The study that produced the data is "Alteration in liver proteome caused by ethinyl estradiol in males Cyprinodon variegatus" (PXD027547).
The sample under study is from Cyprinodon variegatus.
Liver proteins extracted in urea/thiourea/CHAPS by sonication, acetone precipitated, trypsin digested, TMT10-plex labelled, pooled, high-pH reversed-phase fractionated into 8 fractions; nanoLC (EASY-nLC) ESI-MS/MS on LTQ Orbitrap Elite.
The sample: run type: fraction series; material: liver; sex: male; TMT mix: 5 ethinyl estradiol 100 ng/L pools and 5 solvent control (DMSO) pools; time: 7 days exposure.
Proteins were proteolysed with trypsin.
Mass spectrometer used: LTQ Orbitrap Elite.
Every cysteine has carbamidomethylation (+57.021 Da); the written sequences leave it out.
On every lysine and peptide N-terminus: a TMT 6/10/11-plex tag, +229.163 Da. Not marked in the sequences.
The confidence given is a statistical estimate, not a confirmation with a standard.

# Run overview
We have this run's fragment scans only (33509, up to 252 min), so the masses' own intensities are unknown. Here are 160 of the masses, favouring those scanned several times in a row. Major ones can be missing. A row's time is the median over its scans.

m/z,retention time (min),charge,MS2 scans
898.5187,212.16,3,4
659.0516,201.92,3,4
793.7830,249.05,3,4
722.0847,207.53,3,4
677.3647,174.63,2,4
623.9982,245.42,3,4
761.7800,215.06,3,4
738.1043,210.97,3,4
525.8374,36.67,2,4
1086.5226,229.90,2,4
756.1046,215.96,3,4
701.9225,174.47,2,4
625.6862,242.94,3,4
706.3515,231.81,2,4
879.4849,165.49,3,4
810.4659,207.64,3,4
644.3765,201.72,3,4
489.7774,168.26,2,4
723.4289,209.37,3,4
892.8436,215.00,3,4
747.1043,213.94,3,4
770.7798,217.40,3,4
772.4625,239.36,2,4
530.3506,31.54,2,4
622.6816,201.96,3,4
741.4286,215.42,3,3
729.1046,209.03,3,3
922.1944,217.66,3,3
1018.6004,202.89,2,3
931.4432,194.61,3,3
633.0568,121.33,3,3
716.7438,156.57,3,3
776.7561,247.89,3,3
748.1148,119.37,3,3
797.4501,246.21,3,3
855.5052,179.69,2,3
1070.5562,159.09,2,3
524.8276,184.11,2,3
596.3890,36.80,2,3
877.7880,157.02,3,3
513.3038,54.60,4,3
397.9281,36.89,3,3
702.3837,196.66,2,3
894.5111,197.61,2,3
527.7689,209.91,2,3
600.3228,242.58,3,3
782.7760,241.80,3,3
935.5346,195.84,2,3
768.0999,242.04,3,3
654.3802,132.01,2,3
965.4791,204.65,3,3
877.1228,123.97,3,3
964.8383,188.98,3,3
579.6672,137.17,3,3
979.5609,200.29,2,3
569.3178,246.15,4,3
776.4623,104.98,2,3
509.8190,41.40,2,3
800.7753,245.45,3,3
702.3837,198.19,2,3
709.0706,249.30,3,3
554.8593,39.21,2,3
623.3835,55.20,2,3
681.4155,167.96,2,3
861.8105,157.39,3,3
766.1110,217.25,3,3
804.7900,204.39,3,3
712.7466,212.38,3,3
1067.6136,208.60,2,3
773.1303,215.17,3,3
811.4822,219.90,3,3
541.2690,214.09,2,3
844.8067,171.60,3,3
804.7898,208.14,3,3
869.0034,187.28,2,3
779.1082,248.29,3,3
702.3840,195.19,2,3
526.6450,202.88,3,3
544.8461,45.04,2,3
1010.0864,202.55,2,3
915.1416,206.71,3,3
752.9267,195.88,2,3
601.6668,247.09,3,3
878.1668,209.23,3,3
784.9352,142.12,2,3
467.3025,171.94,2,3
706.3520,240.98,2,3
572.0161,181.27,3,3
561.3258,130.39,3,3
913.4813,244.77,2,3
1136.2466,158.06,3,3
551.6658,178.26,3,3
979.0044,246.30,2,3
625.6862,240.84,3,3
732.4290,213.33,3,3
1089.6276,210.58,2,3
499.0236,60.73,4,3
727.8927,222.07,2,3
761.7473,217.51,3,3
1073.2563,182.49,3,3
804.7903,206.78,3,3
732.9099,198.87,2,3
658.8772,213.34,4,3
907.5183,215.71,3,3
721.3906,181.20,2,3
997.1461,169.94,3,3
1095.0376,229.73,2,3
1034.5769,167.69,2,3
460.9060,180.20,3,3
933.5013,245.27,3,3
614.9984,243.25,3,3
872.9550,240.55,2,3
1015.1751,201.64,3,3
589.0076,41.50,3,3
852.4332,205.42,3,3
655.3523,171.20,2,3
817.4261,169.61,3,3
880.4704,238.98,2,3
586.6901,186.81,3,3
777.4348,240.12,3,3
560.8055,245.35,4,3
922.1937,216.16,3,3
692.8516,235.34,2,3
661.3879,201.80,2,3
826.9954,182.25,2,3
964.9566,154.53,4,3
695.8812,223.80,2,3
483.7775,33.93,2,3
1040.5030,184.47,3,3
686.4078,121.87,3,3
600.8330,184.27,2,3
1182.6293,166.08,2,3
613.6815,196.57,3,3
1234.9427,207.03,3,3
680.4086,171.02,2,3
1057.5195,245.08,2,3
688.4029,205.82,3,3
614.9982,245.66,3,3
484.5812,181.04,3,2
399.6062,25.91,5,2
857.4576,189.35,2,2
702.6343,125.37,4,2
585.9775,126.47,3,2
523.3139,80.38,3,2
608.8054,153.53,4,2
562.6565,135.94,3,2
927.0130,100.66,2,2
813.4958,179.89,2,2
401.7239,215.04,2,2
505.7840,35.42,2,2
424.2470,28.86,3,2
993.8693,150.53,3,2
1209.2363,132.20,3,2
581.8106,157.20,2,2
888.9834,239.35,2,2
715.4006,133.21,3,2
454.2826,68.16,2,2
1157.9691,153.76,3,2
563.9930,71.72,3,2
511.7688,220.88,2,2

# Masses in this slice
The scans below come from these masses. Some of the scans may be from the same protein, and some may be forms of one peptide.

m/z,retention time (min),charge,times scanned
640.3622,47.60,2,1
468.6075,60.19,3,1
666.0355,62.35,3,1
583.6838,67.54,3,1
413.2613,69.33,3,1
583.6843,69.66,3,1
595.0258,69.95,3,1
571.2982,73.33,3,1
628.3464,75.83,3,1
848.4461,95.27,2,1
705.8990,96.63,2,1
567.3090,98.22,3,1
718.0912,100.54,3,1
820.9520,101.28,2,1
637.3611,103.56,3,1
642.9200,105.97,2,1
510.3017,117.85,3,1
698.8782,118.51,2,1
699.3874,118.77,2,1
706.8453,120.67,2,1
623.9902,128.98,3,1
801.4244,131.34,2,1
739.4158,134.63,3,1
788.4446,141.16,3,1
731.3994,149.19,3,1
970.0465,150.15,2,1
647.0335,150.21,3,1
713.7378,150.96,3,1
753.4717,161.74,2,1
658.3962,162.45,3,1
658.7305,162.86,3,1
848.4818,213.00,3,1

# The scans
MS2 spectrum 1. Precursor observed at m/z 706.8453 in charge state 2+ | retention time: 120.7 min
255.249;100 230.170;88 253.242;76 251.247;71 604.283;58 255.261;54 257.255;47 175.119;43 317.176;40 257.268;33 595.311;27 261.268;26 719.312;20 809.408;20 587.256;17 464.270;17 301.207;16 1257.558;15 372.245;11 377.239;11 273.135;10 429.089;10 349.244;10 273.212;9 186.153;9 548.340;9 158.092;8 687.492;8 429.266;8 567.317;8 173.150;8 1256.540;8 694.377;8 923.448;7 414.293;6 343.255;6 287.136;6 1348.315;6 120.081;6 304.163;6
Peak identities:
- 175.119: y1
- 304.163: y2
- 604.283: y4
- 719.312: y5
- 377.239: b1
- 464.270: b2
- 595.311: b3
- 694.377: b4
- 809.408: b5
- 923.448: b6
- 158.092: y1-NH3
- 287.136: y2-NH3
- 587.256: y4-NH3
- 349.244: a1
- 567.317: a3
- 120.081: immonium F
- 230.170: cleaved tag
Candidates: {"FSMVN(+0.98)NWER": 0.99}

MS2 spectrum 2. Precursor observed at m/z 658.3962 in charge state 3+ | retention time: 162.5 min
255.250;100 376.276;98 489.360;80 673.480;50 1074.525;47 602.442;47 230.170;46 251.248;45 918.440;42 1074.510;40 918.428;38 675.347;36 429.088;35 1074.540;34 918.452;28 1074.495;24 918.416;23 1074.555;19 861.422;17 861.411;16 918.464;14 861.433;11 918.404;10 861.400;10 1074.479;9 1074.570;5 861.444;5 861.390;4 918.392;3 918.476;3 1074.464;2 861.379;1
Peak identities:
- 376.276: y1
- 489.360: y2
- 602.442: y3
- 673.480: y4
- 675.347: b4
- 861.411: b6
- 918.440: b7
- 1074.525: b9
- 230.170: cleaved tag
Candidates: {"TNTEADGVGIIALLK": 0.99}

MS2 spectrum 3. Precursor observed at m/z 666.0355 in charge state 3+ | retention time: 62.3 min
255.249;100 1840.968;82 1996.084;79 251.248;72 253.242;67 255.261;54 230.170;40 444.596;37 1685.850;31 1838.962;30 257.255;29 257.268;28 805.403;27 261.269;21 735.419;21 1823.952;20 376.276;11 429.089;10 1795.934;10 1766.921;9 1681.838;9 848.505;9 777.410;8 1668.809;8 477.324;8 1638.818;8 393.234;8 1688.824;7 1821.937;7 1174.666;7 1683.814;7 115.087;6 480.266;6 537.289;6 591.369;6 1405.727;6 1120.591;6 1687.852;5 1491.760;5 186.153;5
Peak identities:
- 376.276: y1
- 477.324: y2
- 591.369: y3
- 735.419: y5
- 848.505: y6
- 1174.666: y9
- 393.234: b1
- 480.266: b2
- 537.289: b3
- 1405.727: b11
- 805.403: b5-NH3
- 1996.084: parent
- 230.170: cleaved tag
Candidates: {"YSGERPQTLGSNTK": 0.90}

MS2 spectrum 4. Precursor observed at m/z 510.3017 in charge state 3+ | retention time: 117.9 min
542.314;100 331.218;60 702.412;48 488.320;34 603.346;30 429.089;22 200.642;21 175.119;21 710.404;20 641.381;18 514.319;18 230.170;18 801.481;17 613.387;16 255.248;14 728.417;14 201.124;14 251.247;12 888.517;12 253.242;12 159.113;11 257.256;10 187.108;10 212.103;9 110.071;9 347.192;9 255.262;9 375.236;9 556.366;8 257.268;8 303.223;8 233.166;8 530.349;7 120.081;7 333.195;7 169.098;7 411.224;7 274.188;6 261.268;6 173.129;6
Peak identities: nothing assigned
Candidates: none found

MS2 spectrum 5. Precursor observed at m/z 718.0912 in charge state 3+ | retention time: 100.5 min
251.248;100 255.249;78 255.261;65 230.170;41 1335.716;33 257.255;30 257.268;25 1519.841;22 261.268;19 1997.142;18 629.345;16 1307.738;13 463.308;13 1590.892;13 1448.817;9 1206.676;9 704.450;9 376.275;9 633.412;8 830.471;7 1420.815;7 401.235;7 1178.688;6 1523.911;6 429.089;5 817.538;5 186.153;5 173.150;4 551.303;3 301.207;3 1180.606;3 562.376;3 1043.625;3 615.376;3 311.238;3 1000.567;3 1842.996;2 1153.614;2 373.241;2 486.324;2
Peak identities:
- 376.275: y1
- 463.308: y2
- 562.376: y3
- 633.412: y4
- 704.450: y5
- 817.538: y6
- 1523.911: y10
- 401.235: b2
- 629.345: b4
- 1043.625: b6
- 1448.817: b9
- 1519.841: b10
- 1590.892: b11
- 373.241: a2
- 486.324: a3
- 1420.815: a9
- 230.170: cleaved tag
Candidates: {"GNIDKGYEIAAVSK": 0.99}

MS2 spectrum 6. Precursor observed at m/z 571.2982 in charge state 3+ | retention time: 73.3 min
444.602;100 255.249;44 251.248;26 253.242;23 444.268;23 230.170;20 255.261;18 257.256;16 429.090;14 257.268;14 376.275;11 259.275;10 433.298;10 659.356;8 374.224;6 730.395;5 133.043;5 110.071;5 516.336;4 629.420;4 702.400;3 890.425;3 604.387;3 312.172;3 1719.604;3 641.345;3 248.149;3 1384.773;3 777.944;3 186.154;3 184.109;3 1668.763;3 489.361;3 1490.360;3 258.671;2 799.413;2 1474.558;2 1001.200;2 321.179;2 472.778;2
Peak identities:
- 376.275: y1
- 433.298: y2
- 374.224: b2
- 659.356: b5
- 730.395: b6
- 890.425: b7
- 516.336: y3-CH4SO
- 629.420: y4-CH4SO
- 641.345: b5-H2O
- 702.400: a6
- 133.043: immonium C(cam)
- 230.170: cleaved tag
Candidates: {"GSPTSACELM(+15.99)GK": 0.90}

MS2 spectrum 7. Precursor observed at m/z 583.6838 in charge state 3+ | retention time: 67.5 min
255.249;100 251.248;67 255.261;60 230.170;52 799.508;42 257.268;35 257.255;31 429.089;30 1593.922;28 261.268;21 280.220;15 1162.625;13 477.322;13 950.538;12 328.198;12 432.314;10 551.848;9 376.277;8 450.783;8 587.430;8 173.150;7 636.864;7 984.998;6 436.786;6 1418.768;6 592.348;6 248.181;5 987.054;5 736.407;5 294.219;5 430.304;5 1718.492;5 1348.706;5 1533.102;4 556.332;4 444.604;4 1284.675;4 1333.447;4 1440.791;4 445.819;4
Peak identities:
- 376.277: y1
- 477.322: y2
- 592.348: y3
- 736.407: y5
- 950.538: y7
- 1162.625: y9
- 587.430: b1
- 294.219: b1^2+
- 799.508: b3
- 450.783: b4^2+
- 636.864: b8^2+
- 230.170: cleaved tag
Candidates: {"KPDTLGSN(+0.98)TK": 0.99}

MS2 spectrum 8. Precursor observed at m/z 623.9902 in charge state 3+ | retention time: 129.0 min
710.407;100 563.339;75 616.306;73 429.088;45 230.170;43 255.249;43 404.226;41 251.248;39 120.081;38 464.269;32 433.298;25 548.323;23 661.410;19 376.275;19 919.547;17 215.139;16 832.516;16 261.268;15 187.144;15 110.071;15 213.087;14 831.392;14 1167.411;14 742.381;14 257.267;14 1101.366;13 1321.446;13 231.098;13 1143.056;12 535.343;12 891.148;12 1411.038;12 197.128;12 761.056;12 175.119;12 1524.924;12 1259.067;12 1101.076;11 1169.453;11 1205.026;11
Peak identities:
- 175.119: y1
- 404.226: y4
- 616.306: y6
- 831.392: y8
- 464.269: b2
- 563.339: b3
- 710.407: b4
- 535.343: a3
- 213.087: PD internal
- 231.098: TE internal
- 120.081: immonium F
- 230.170: cleaved tag
Candidates: {"FSVFVTESQPDATGR": 0.99}

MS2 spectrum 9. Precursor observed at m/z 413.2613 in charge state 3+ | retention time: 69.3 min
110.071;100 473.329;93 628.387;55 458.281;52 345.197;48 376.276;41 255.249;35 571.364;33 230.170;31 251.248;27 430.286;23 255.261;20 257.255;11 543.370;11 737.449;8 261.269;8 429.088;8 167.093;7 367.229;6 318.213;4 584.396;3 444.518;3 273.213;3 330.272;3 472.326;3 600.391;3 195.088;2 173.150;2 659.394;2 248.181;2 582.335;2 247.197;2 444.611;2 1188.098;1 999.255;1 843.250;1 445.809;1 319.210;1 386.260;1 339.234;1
Peak identities:
- 376.276: y1
- 473.329: y2
- 345.197: b1
- 458.281: b2
- 571.364: b3
- 628.387: b4
- 430.286: a2
- 543.370: a3
- 600.391: a4
- 167.093: GH-CO internal
- 195.088: GH internal
- 110.071: immonium H
- 230.170: cleaved tag
Candidates: {"DLLGHPK": 0.90}

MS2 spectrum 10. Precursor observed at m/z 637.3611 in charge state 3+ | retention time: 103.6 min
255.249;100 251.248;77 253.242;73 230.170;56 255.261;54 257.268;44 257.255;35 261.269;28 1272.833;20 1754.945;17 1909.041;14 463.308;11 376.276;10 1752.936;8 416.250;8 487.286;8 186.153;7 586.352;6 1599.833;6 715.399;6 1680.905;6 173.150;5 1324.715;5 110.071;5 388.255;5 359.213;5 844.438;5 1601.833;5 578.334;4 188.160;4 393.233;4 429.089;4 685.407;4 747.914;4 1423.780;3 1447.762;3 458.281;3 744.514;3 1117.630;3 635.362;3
Peak identities:
- 376.276: y1
- 463.308: y2
- 578.334: y3
- 1324.715: y7
- 1423.780: y8
- 747.914: y9^2+
- 416.250: b1
- 487.286: b2
- 586.352: b3
- 715.399: b4
- 844.438: b5
- 1447.762: b8
- 388.255: a1
- 230.170: cleaved tag
Candidates: {"WAVEEMKDSK": 0.90}

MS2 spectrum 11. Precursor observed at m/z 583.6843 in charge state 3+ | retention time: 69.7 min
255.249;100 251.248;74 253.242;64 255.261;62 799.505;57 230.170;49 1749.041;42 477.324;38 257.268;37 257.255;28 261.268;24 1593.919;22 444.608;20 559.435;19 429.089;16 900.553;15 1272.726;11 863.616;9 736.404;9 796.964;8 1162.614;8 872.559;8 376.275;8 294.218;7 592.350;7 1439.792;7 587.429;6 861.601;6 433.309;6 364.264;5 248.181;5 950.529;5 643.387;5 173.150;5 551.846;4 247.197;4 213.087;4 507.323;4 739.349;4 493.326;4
The same precursor as scan 7, but 2 min later. The peaks in common include that scan's b1^2+, b3, y1, y2, y3, y5, y7 and y9.
Peak identities:
- 376.275: y1
- 477.324: y2
- 592.350: y3
- 736.404: y5
- 950.529: y7
- 1162.614: y9
- 587.429: b1
- 294.218: b1^2+
- 799.505: b3
- 900.553: b4
- 507.323: b5^2+
- 1272.726: b8
- 559.435: a1
- 872.559: a4
- 1749.041: parent
- 230.170: cleaved tag
Candidates: {"KPDTLGSN(+0.98)TK": 0.99}

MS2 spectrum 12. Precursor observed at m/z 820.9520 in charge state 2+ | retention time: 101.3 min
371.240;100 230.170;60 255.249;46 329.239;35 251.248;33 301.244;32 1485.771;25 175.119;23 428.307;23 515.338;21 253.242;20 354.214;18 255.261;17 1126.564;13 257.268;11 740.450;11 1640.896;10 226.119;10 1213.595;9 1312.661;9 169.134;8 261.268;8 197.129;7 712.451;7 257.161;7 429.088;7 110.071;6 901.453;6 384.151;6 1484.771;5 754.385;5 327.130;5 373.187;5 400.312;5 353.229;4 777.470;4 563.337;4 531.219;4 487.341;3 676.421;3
Peak identities:
- 175.119: y1
- 371.240: y3
- 754.385: y7
- 901.453: y8
- 1126.564: y10
- 1213.595: y11
- 1312.661: y12
- 329.239: b1
- 428.307: b2
- 515.338: b3
- 740.450: b5
- 257.161: y2-NH3
- 353.229: y3-H2O
- 354.214: y3-NH3
- 301.244: a1
- 400.312: a2
- 487.341: a3
- 712.451: a5
- 1640.896: parent
- 169.134: PV-CO internal
- 197.129: PV internal
- 226.119: PQ internal
- 327.130: PND internal
- 373.187: PQF internal
- 384.151: GPND internal
- 230.170: cleaved tag
Candidates: {"VVSPQFGPNDPVR": 0.99}

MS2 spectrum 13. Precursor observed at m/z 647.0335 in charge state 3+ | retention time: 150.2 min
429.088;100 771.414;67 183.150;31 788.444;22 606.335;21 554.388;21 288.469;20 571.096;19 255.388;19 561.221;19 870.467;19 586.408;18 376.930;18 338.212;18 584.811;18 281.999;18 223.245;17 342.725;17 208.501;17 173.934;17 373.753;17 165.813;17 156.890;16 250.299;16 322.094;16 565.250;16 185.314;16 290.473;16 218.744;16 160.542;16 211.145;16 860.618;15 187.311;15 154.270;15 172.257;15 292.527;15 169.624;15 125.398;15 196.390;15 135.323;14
Peak identities:
- 788.444: y7
- 771.414: b5
- 870.467: b6
Candidates: {"TPVEDVPLAIAPFQGR": 0.60}

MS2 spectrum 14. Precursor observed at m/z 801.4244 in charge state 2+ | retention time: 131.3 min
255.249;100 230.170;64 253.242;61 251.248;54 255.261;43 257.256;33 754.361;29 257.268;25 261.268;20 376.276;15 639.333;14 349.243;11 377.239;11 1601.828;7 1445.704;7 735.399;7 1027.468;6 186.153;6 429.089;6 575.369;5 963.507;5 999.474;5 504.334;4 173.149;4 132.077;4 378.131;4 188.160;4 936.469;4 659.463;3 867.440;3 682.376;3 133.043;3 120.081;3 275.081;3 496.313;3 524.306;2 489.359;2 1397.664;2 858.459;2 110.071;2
Peak identities:
- 376.276: y1
- 504.334: y2
- 575.369: y3
- 735.399: y4
- 963.507: y6
- 377.239: b1
- 524.306: b2
- 639.333: b3
- 754.361: b4
- 867.440: b5
- 1027.468: b6
- 349.243: a1
- 496.313: a2
- 999.474: a6
- 1601.828: parent
- 378.131: FDD internal
- 120.081: immonium F
- 133.043: immonium C(cam)
- 230.170: cleaved tag
Candidates: {"FFDDLCAQK": 0.99}

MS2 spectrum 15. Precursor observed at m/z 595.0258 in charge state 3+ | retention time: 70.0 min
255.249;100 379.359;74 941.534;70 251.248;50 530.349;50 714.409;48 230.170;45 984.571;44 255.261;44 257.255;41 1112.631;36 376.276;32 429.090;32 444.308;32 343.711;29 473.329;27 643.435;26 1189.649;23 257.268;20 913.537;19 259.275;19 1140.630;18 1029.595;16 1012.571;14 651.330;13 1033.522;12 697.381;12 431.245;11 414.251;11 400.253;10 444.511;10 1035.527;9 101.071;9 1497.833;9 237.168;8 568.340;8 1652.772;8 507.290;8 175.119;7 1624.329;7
Peak identities:
- 376.276: y1
- 473.329: y2
- 237.168: y2^2+
- 530.349: y3
- 643.435: y4
- 714.409: b4
- 414.251: b5^2+
- 941.534: b6
- 1012.571: b7
- 1140.630: b8
- 568.340: b3-NH3
- 697.381: b4-NH3
- 913.537: a6
- 1112.631: a8
- 101.071: immonium Q
- 230.170: cleaved tag
Candidates: {"RAQELNAQLGPK": 0.99}

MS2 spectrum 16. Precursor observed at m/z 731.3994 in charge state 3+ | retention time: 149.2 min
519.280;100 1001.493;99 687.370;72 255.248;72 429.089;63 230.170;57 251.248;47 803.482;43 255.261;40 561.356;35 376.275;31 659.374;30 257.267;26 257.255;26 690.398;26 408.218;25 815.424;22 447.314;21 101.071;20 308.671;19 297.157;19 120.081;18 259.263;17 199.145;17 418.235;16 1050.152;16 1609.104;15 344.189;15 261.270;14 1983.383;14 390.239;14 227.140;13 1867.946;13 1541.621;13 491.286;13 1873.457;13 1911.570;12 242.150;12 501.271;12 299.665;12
Peak identities:
- 376.275: y1
- 447.314: y2
- 561.356: y3
- 690.398: y4
- 803.482: y5
- 418.235: b2
- 519.280: b3
- 687.370: b5
- 815.424: b6
- 1001.493: b8
- 501.271: b3-H2O
- 390.239: a2
- 491.286: a3
- 659.374: a5
- 242.150: LQ internal
- 297.157: PAQ internal
- 101.071: immonium Q
- 120.081: immonium F
- 230.170: cleaved tag
Candidates: {"GMTPAQADLQFLENAK": 0.99}

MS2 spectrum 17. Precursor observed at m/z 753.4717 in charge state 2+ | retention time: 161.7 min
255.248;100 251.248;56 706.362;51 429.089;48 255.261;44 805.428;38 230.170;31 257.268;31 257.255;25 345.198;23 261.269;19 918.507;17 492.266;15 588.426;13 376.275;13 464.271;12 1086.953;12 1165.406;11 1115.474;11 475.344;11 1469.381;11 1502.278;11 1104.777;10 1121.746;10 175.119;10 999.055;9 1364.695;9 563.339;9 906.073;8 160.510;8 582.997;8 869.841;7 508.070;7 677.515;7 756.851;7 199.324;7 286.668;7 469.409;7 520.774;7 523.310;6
Peak identities:
- 376.275: y1
- 475.344: y2
- 588.426: y3
- 345.198: b1
- 492.266: b2
- 706.362: b4
- 805.428: b5
- 918.507: b6
- 464.271: a2
- 563.339: a3
- 230.170: cleaved tag
Candidates: {"DFVDVILVK": 0.99}

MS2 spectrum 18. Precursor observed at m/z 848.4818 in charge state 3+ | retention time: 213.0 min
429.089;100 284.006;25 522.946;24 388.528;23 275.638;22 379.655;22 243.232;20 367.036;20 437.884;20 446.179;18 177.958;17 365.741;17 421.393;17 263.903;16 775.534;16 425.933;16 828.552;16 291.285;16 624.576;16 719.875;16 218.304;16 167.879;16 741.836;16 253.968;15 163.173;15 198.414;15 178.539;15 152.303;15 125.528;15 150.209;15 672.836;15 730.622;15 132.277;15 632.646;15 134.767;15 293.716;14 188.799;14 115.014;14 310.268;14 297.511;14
Peak identities:
- 275.638: y4^2+
Candidates: {"VIAALLKNSPQSPESM(+15.99)EVR": 0.60}

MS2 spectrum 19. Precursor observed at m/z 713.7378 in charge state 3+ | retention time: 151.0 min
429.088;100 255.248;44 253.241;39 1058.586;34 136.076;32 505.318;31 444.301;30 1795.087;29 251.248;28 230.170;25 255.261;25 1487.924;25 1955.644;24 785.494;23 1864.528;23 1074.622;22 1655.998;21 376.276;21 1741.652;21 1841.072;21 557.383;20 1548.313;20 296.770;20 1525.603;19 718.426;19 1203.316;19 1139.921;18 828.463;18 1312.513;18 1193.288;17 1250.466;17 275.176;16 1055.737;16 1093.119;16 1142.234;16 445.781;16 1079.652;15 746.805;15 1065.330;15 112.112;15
Peak identities:
- 376.276: y1
- 505.318: y2
- 718.426: y4
- 444.301: b2
- 557.383: b3
- 785.494: b5
- 1058.586: b8
- 136.076: immonium Y
- 230.170: cleaved tag
Candidates: {"ITLLDGTDYTVNVEK": 0.99}

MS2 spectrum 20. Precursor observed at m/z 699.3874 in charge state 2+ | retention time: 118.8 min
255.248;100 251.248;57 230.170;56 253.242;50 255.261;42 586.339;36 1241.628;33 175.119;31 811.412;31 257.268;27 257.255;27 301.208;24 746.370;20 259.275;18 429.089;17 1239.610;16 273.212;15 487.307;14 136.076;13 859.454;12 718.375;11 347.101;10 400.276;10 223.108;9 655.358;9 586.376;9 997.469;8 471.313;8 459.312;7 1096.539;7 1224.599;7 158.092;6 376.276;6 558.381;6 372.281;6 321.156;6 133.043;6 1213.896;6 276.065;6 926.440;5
Peak identities:
- 175.119: y1
- 811.412: y6
- 926.440: y7
- 997.469: y8
- 1096.539: y9
- 301.208: b1
- 400.276: b2
- 471.313: b3
- 586.339: b4
- 746.370: b5
- 859.454: b6
- 158.092: y1-NH3
- 321.156: y2-NH3
- 273.212: a1
- 372.281: a2
- 718.375: a5
- 347.101: ADC internal
- 133.043: immonium C(cam)
- 136.076: immonium Y
- 230.170: cleaved tag
Candidates: {"AVADCLLSYR with an M+1 precursor": 0.90}

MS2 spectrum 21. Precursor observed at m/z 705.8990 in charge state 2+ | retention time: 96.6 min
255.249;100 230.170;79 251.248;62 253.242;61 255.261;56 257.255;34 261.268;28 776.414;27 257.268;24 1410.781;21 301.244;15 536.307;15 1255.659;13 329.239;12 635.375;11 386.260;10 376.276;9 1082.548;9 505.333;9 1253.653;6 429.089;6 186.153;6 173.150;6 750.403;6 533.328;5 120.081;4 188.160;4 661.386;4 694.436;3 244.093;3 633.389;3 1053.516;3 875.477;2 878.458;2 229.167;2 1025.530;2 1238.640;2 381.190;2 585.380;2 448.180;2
Peak identities:
- 376.276: y1
- 536.307: y2
- 635.375: y3
- 750.403: y4
- 878.458: y5
- 1025.530: y6
- 1082.548: y7
- 329.239: b1
- 386.260: b2
- 533.328: b3
- 661.386: b4
- 776.414: b5
- 875.477: b6
- 301.244: a1
- 505.333: a3
- 633.389: a4
- 1410.781: parent
- 448.180: GFQD internal
- 120.081: immonium F
- 230.170: cleaved tag
Candidates: {"VGFQDVCK": 0.99}

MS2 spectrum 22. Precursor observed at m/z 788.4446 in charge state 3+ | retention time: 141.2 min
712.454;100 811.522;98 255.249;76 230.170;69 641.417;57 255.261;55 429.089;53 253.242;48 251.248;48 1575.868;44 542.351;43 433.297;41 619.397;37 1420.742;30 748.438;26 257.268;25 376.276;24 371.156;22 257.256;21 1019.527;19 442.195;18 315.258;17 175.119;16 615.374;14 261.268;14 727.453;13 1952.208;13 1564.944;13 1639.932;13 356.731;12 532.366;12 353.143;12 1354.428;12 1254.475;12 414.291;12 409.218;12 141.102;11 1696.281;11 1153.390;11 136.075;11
Peak identities:
- 376.276: y1
- 433.297: y2
- 532.366: y3
- 619.397: y4
- 748.438: y5
- 414.291: b2
- 542.351: b3
- 641.417: b4
- 712.454: b5
- 811.522: b6
- 371.156: PASD internal
- 442.195: PASDA internal
- 136.075: immonium Y
- 230.170: cleaved tag
Candidates: {"AIQVAVPASDAYSLESVGK": 0.99}

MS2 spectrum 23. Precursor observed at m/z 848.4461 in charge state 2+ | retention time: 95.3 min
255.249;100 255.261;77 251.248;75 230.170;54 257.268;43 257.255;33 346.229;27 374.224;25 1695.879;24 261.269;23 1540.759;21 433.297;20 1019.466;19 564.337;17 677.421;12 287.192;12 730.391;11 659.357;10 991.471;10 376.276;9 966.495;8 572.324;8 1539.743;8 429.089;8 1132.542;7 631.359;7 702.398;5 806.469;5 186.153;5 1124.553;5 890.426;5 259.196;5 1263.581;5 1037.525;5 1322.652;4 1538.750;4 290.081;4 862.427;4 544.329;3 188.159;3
Relative to scan 6, the neutral mass is about 16.00 Da lighter. Shared peaks include scan 6's b2, b5, b6, b7, y1 and y2.
Peak identities:
- 376.276: y1
- 433.297: y2
- 564.337: y3
- 677.421: y4
- 806.469: y5
- 966.495: y6
- 1037.525: y7
- 1322.652: y10
- 287.192: b1
- 374.224: b2
- 572.324: b4
- 659.357: b5
- 730.391: b6
- 890.426: b7
- 1019.466: b8
- 1132.542: b9
- 1263.581: b10
- 259.196: a1
- 346.229: a2
- 544.329: a4
- 631.359: a5
- 702.398: a6
- 862.427: a7
- 991.471: a8
- 1695.879: parent
- 230.170: cleaved tag
Candidates: {"GSPTSACELMGK": 0.99}

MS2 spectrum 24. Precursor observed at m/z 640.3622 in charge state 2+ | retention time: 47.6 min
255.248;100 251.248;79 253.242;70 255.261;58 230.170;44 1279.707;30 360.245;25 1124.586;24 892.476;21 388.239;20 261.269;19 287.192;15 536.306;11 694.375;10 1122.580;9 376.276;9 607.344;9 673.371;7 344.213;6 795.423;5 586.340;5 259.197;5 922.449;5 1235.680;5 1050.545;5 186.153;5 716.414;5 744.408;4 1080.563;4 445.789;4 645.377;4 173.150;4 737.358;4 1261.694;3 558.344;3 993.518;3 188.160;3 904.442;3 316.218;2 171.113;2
Peak identities:
- 376.276: y1
- 536.306: y2
- 607.344: y3
- 694.375: y4
- 795.423: y5
- 892.476: y6
- 993.518: y7
- 287.192: b1
- 388.239: b2
- 586.340: b4
- 673.371: b5
- 744.408: b6
- 904.442: b7
- 259.197: a1
- 360.245: a2
- 558.344: a4
- 645.377: a5
- 716.414: a6
- 1279.707: parent
- 230.170: cleaved tag
Candidates: {"GTPTSACK": 0.90}

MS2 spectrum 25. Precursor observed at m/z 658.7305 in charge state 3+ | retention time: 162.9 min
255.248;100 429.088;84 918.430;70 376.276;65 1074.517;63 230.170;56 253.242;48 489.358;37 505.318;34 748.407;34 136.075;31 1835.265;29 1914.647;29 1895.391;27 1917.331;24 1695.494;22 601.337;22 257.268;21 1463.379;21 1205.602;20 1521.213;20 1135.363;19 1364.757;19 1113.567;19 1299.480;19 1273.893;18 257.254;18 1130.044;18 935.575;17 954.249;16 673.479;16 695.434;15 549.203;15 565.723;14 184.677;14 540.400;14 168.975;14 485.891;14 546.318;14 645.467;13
Peak identities:
- 376.276: y1
- 489.358: y2
- 673.479: y4
- 546.318: b3
- 918.430: b7
- 1074.517: b9
- 230.170: cleaved tag
Candidates: {"TNTEADGVGIIALLK with an M+1 precursor": 0.75}

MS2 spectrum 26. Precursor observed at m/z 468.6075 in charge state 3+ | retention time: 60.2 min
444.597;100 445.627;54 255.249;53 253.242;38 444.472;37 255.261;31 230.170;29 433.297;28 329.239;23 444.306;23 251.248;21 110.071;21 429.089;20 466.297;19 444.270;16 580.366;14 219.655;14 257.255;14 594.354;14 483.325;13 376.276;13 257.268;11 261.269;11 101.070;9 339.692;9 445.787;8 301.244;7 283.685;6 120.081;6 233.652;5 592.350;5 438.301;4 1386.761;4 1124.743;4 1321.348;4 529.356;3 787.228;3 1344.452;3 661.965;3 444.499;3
Peak identities:
- 376.276: y1
- 433.297: y2
- 580.366: y3
- 329.239: b1
- 466.297: b2
- 233.652: b2^2+
- 594.354: b3
- 301.244: a1
- 438.301: a2
- 101.070: immonium Q
- 110.071: immonium H
- 120.081: immonium F
- 230.170: cleaved tag
Candidates: {"VHQETFGK": 0.99}

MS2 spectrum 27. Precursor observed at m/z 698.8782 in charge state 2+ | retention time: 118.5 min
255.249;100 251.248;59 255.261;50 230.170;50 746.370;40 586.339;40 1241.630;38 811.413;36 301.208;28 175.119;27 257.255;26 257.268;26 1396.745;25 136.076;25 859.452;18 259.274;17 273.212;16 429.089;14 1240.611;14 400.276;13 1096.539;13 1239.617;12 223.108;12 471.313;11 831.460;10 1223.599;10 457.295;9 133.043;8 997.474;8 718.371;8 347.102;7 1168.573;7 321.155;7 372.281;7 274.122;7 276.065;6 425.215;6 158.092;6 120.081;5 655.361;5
Peak identities:
- 175.119: y1
- 425.215: y3
- 811.413: y6
- 997.474: y8
- 1096.539: y9
- 301.208: b1
- 400.276: b2
- 471.313: b3
- 586.339: b4
- 746.370: b5
- 859.452: b6
- 158.092: y1-NH3
- 321.155: y2-NH3
- 273.212: a1
- 372.281: a2
- 718.371: a5
- 831.460: a6
- 1396.745: parent
- 347.102: ADC internal
- 133.043: immonium C(cam)
- 136.076: immonium Y
- 230.170: cleaved tag
Candidates: {"AVADCLLSYR": 0.99}

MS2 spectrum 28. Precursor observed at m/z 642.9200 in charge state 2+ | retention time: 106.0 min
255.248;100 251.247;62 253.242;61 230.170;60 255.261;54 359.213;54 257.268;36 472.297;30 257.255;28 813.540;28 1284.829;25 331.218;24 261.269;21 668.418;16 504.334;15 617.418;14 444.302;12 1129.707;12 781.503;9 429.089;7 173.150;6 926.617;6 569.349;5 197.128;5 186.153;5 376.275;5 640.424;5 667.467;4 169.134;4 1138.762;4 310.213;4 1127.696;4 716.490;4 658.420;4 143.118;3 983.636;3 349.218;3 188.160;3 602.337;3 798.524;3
Peak identities:
- 504.334: y2
- 617.418: y3
- 716.490: y4
- 813.540: y5
- 926.617: y6
- 359.213: b1
- 472.297: b2
- 569.349: b3
- 668.418: b4
- 781.503: b5
- 1138.762: b6
- 331.218: a1
- 444.302: a2
- 640.424: a4
- 1284.829: parent
- 310.213: LPV internal
- 667.467: PVLK internal
- 230.170: cleaved tag
Candidates: {"ELPVLKQ": 0.98}

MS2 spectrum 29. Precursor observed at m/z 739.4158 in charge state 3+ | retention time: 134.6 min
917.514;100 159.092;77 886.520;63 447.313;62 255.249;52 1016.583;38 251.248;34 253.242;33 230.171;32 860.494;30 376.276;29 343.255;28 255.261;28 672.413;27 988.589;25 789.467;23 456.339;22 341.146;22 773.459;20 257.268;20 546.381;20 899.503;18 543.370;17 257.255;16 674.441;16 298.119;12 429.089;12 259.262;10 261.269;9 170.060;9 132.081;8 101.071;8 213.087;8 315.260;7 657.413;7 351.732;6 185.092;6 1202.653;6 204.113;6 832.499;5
Peak identities:
- 376.276: y1
- 447.313: y2
- 546.381: y3
- 674.441: y4
- 789.467: y5
- 886.520: y6
- 343.255: b1
- 456.339: b2
- 543.370: b3
- 672.413: b4
- 773.459: b5
- 860.494: b6
- 917.514: b7
- 1016.583: b8
- 1202.653: b9
- 657.413: y4-NH3
- 899.503: b7-H2O
- 315.260: a1
- 832.499: a6
- 988.589: a8
- 185.092: PD-CO internal
- 213.087: PD internal
- 341.146: QPD internal
- 101.071: immonium Q
- 159.092: immonium W
- 230.171: cleaved tag
Candidates: {"LISETSGVWQPDQVAK": 0.99}

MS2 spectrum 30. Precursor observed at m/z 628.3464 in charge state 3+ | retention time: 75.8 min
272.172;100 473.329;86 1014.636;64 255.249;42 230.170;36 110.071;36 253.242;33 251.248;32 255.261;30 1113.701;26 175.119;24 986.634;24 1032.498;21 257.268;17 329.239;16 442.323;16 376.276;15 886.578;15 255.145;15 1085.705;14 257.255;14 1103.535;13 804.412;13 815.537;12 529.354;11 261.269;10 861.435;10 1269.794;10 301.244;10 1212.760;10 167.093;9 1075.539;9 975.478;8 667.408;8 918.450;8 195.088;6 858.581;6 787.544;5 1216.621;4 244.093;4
Peak identities:
- 376.276: y1
- 473.329: y2
- 667.408: y4
- 329.239: b1
- 442.323: b2
- 529.354: b3
- 804.412: b5
- 861.435: b6
- 918.450: b7
- 975.478: b8
- 1032.498: b9
- 1103.535: b10
- 1216.621: b11
- 301.244: a1
- 1075.539: a10
- 110.071: immonium H
- 230.170: cleaved tag
Candidates: {"VISCDGGGGALGHPK": 0.99}
Further peaks fit a co-eluting peptide: VKEAQVVGVQDPR/3 at m/z 628.38, with y1 175.119, y2 272.172, b3 815.537, b4 886.578, b5 1014.636, b6 1113.701, b8 1269.794

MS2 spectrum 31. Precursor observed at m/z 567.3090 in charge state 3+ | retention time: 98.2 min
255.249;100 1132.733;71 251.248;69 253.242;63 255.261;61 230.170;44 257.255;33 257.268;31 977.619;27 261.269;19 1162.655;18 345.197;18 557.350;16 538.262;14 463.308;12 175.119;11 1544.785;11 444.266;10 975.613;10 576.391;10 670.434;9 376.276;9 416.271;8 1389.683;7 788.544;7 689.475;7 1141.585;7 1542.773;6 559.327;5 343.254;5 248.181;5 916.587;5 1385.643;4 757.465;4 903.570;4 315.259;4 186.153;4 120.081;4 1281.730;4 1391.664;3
Peak identities:
- 175.119: y1
- 538.262: y4
- 1141.585: y7
- 343.254: b1
- 559.327: b3
- 916.587: b4
- 1162.655: b6
- 315.259: a1
- 120.081: immonium F
- 230.170: cleaved tag
Candidates: {"LTDKMDFSER": 0.90}

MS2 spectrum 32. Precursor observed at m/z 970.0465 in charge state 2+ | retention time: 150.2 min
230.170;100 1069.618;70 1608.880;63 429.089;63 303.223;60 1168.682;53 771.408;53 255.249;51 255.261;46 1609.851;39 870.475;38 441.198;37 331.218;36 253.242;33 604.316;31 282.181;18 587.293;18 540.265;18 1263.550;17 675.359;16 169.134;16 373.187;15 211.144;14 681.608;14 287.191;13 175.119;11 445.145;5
Peak identities:
- 175.119: y1
- 604.316: y5
- 675.359: y6
- 1069.618: y10
- 1168.682: y11
- 1608.880: y15
- 331.218: b1
- 771.408: b5
- 870.475: b6
- 587.293: y5-NH3
- 303.223: a1
- 211.144: PL internal
- 282.181: PLA internal
- 373.187: PFQ internal
- 441.198: PVED internal
- 540.265: PVEDV internal
- 230.170: cleaved tag
Candidates: {"TPVEDVPLAIAPFQGR": 0.90}

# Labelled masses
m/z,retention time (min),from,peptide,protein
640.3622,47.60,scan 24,GTPTSACK,UDP-glucuronosyltransferase (A0A3Q2E862)
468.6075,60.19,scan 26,VHQETFGK,Splicing factor 3B subunit 3 (A0A3Q2E046)
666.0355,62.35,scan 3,YSGERPQTLGSNTK,a variant or close relative of UDP-glucuronosyltransferase (A0A3Q2E862)
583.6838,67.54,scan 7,KPDTLGSN(+0.98)TK,UDP-glucuronosyltransferase (A0A3Q2E862)
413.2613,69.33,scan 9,DLLGHPK,UDP-glucuronosyltransferase (A0A3Q2E862)
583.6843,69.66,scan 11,KPDTLGSN(+0.98)TK,UDP-glucuronosyltransferase (A0A3Q2E862)
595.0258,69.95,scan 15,RAQELNAQLGPK,N-acyl-aromatic-L-amino acid amidohydrolase (A0A3Q2DPA8)
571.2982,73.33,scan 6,GSPTSACELM(+15.99)GK,a variant or close relative of UDP-glucuronosyltransferase (A0A3Q2E862)
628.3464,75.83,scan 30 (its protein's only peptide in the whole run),VISCDGGGGALGHPK,"NADH dehydrogenase [ubiquinone] iron-sulfur protein 6, mitochondrial (A0A3Q2E9L2) (rests on one peptide)"
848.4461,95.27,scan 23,GSPTSACELMGK,a variant or close relative of UDP-glucuronosyltransferase (A0A3Q2E862)
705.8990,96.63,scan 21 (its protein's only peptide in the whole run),VGFQDVCK,Tetraspanin (A0A3Q2DUZ6) (rests on one peptide)
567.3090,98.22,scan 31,LTDKMDFSER,UDP-glucuronosyltransferase (A0A3Q2E862)
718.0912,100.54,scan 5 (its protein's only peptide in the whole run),GNIDKGYEIAAVSK,Acidic mammalian chitinase (A0A3Q2GB41) (rests on one peptide)
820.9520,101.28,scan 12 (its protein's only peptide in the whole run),VVSPQFGPNDPVR,Secernin-2 (A0A3Q2DVV1) (rests on one peptide)
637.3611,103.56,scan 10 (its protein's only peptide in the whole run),WAVEEMKDSK,Calnexin (A0A3Q2CM77) (rests on one peptide)
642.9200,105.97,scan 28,ELPVLKQ,ADP-sugar pyrophosphatase (A0A3Q2C9U0)
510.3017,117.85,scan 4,unknown,-
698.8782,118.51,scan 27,AVADCLLSYR,StAR related lipid transfer domain containing 5 (A0A3Q2GLW4)
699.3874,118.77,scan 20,AVADCLLSYR with an M+1 precursor,StAR related lipid transfer domain containing 5 (A0A3Q2GLW4)
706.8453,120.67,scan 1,FSMVN(+0.98)NWER,UDP-glucuronosyltransferase (A0A3Q2E862)
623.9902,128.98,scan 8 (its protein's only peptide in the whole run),FSVFVTESQPDATGR,Translation initiation factor eIF2B subunit alpha (A0A3Q2CJF2) (rests on one peptide)
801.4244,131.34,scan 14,FFDDLCAQK,Lysine--tRNA ligase (A0A3Q2DCB8)
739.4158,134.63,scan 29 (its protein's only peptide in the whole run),LISETSGVWQPDQVAK,3-dehydrosphinganine reductase (A0A3Q2DJN1) (rests on one peptide)
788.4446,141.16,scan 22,AIQVAVPASDAYSLESVGK,N-acyl-aromatic-L-amino acid amidohydrolase (A0A3Q2DPA8)
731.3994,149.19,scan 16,GMTPAQADLQFLENAK,Erythrocyte membrane protein band 4.1 like 2 (A0A3Q2DFT0)
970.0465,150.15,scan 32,TPVEDVPLAIAPFQGR,Splicing factor 3B subunit 3 (A0A3Q2E046)
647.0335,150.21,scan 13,TPVEDVPLAIAPFQGR (uncertain),"Splicing factor 3B subunit 3 (A0A3Q2E046), if the peptide is right"
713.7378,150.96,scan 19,ITLLDGTDYTVNVEK,a variant or close relative of Erythrocyte membrane protein band 4.1 like 2 (A0A3Q2DFT0)
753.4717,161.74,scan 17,DFVDVILVK,StAR related lipid transfer domain containing 5 (A0A3Q2GLW4)
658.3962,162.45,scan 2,TNTEADGVGIIALLK,ADP-sugar pyrophosphatase (A0A3Q2C9U0)
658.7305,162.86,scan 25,TNTEADGVGIIALLK with an M+1 precursor (uncertain),"ADP-sugar pyrophosphatase (A0A3Q2C9U0), if the peptide is right"
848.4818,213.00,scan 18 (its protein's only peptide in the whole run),VIAALLKNSPQSPESM(+15.99)EVR (uncertain),"Neurobeachin (A0A3Q2DBX2), if the peptide is right (rests on one peptide)"

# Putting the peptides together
- Scans 1, 3, 6, 7, 9, 11, 23, 24 and 31: 7 peptides of UDP-glucuronosyltransferase (A0A3Q2E862) or of its close relatives.
- Scans 2 and 28: 2 peptides of ADP-sugar pyrophosphatase (A0A3Q2C9U0). These scans cover residues 54-68 and 209-215 of its 215 residues. Scan 25 may belong here too.
- Scans 15 and 22: 2 peptides of N-acyl-aromatic-L-amino acid amidohydrolase (A0A3Q2DPA8). These scans cover residues 89-100 and 150-168 of its 308 residues.
- Scans 16 and 19: 2 peptides of Erythrocyte membrane protein band 4.1 like 2 (A0A3Q2DFT0) or of its close relatives.
- Scans 17, 20 and 27: 2 peptides of StAR related lipid transfer domain containing 5 (A0A3Q2GLW4). These scans cover residues 10-19 and 113-121 of its 212 residues.
- Scans 26 and 32: 2 peptides of Splicing factor 3B subunit 3 (A0A3Q2E046). These scans cover residues 102-109 and 943-958 of its 1217 residues. Scan 13 may belong here too.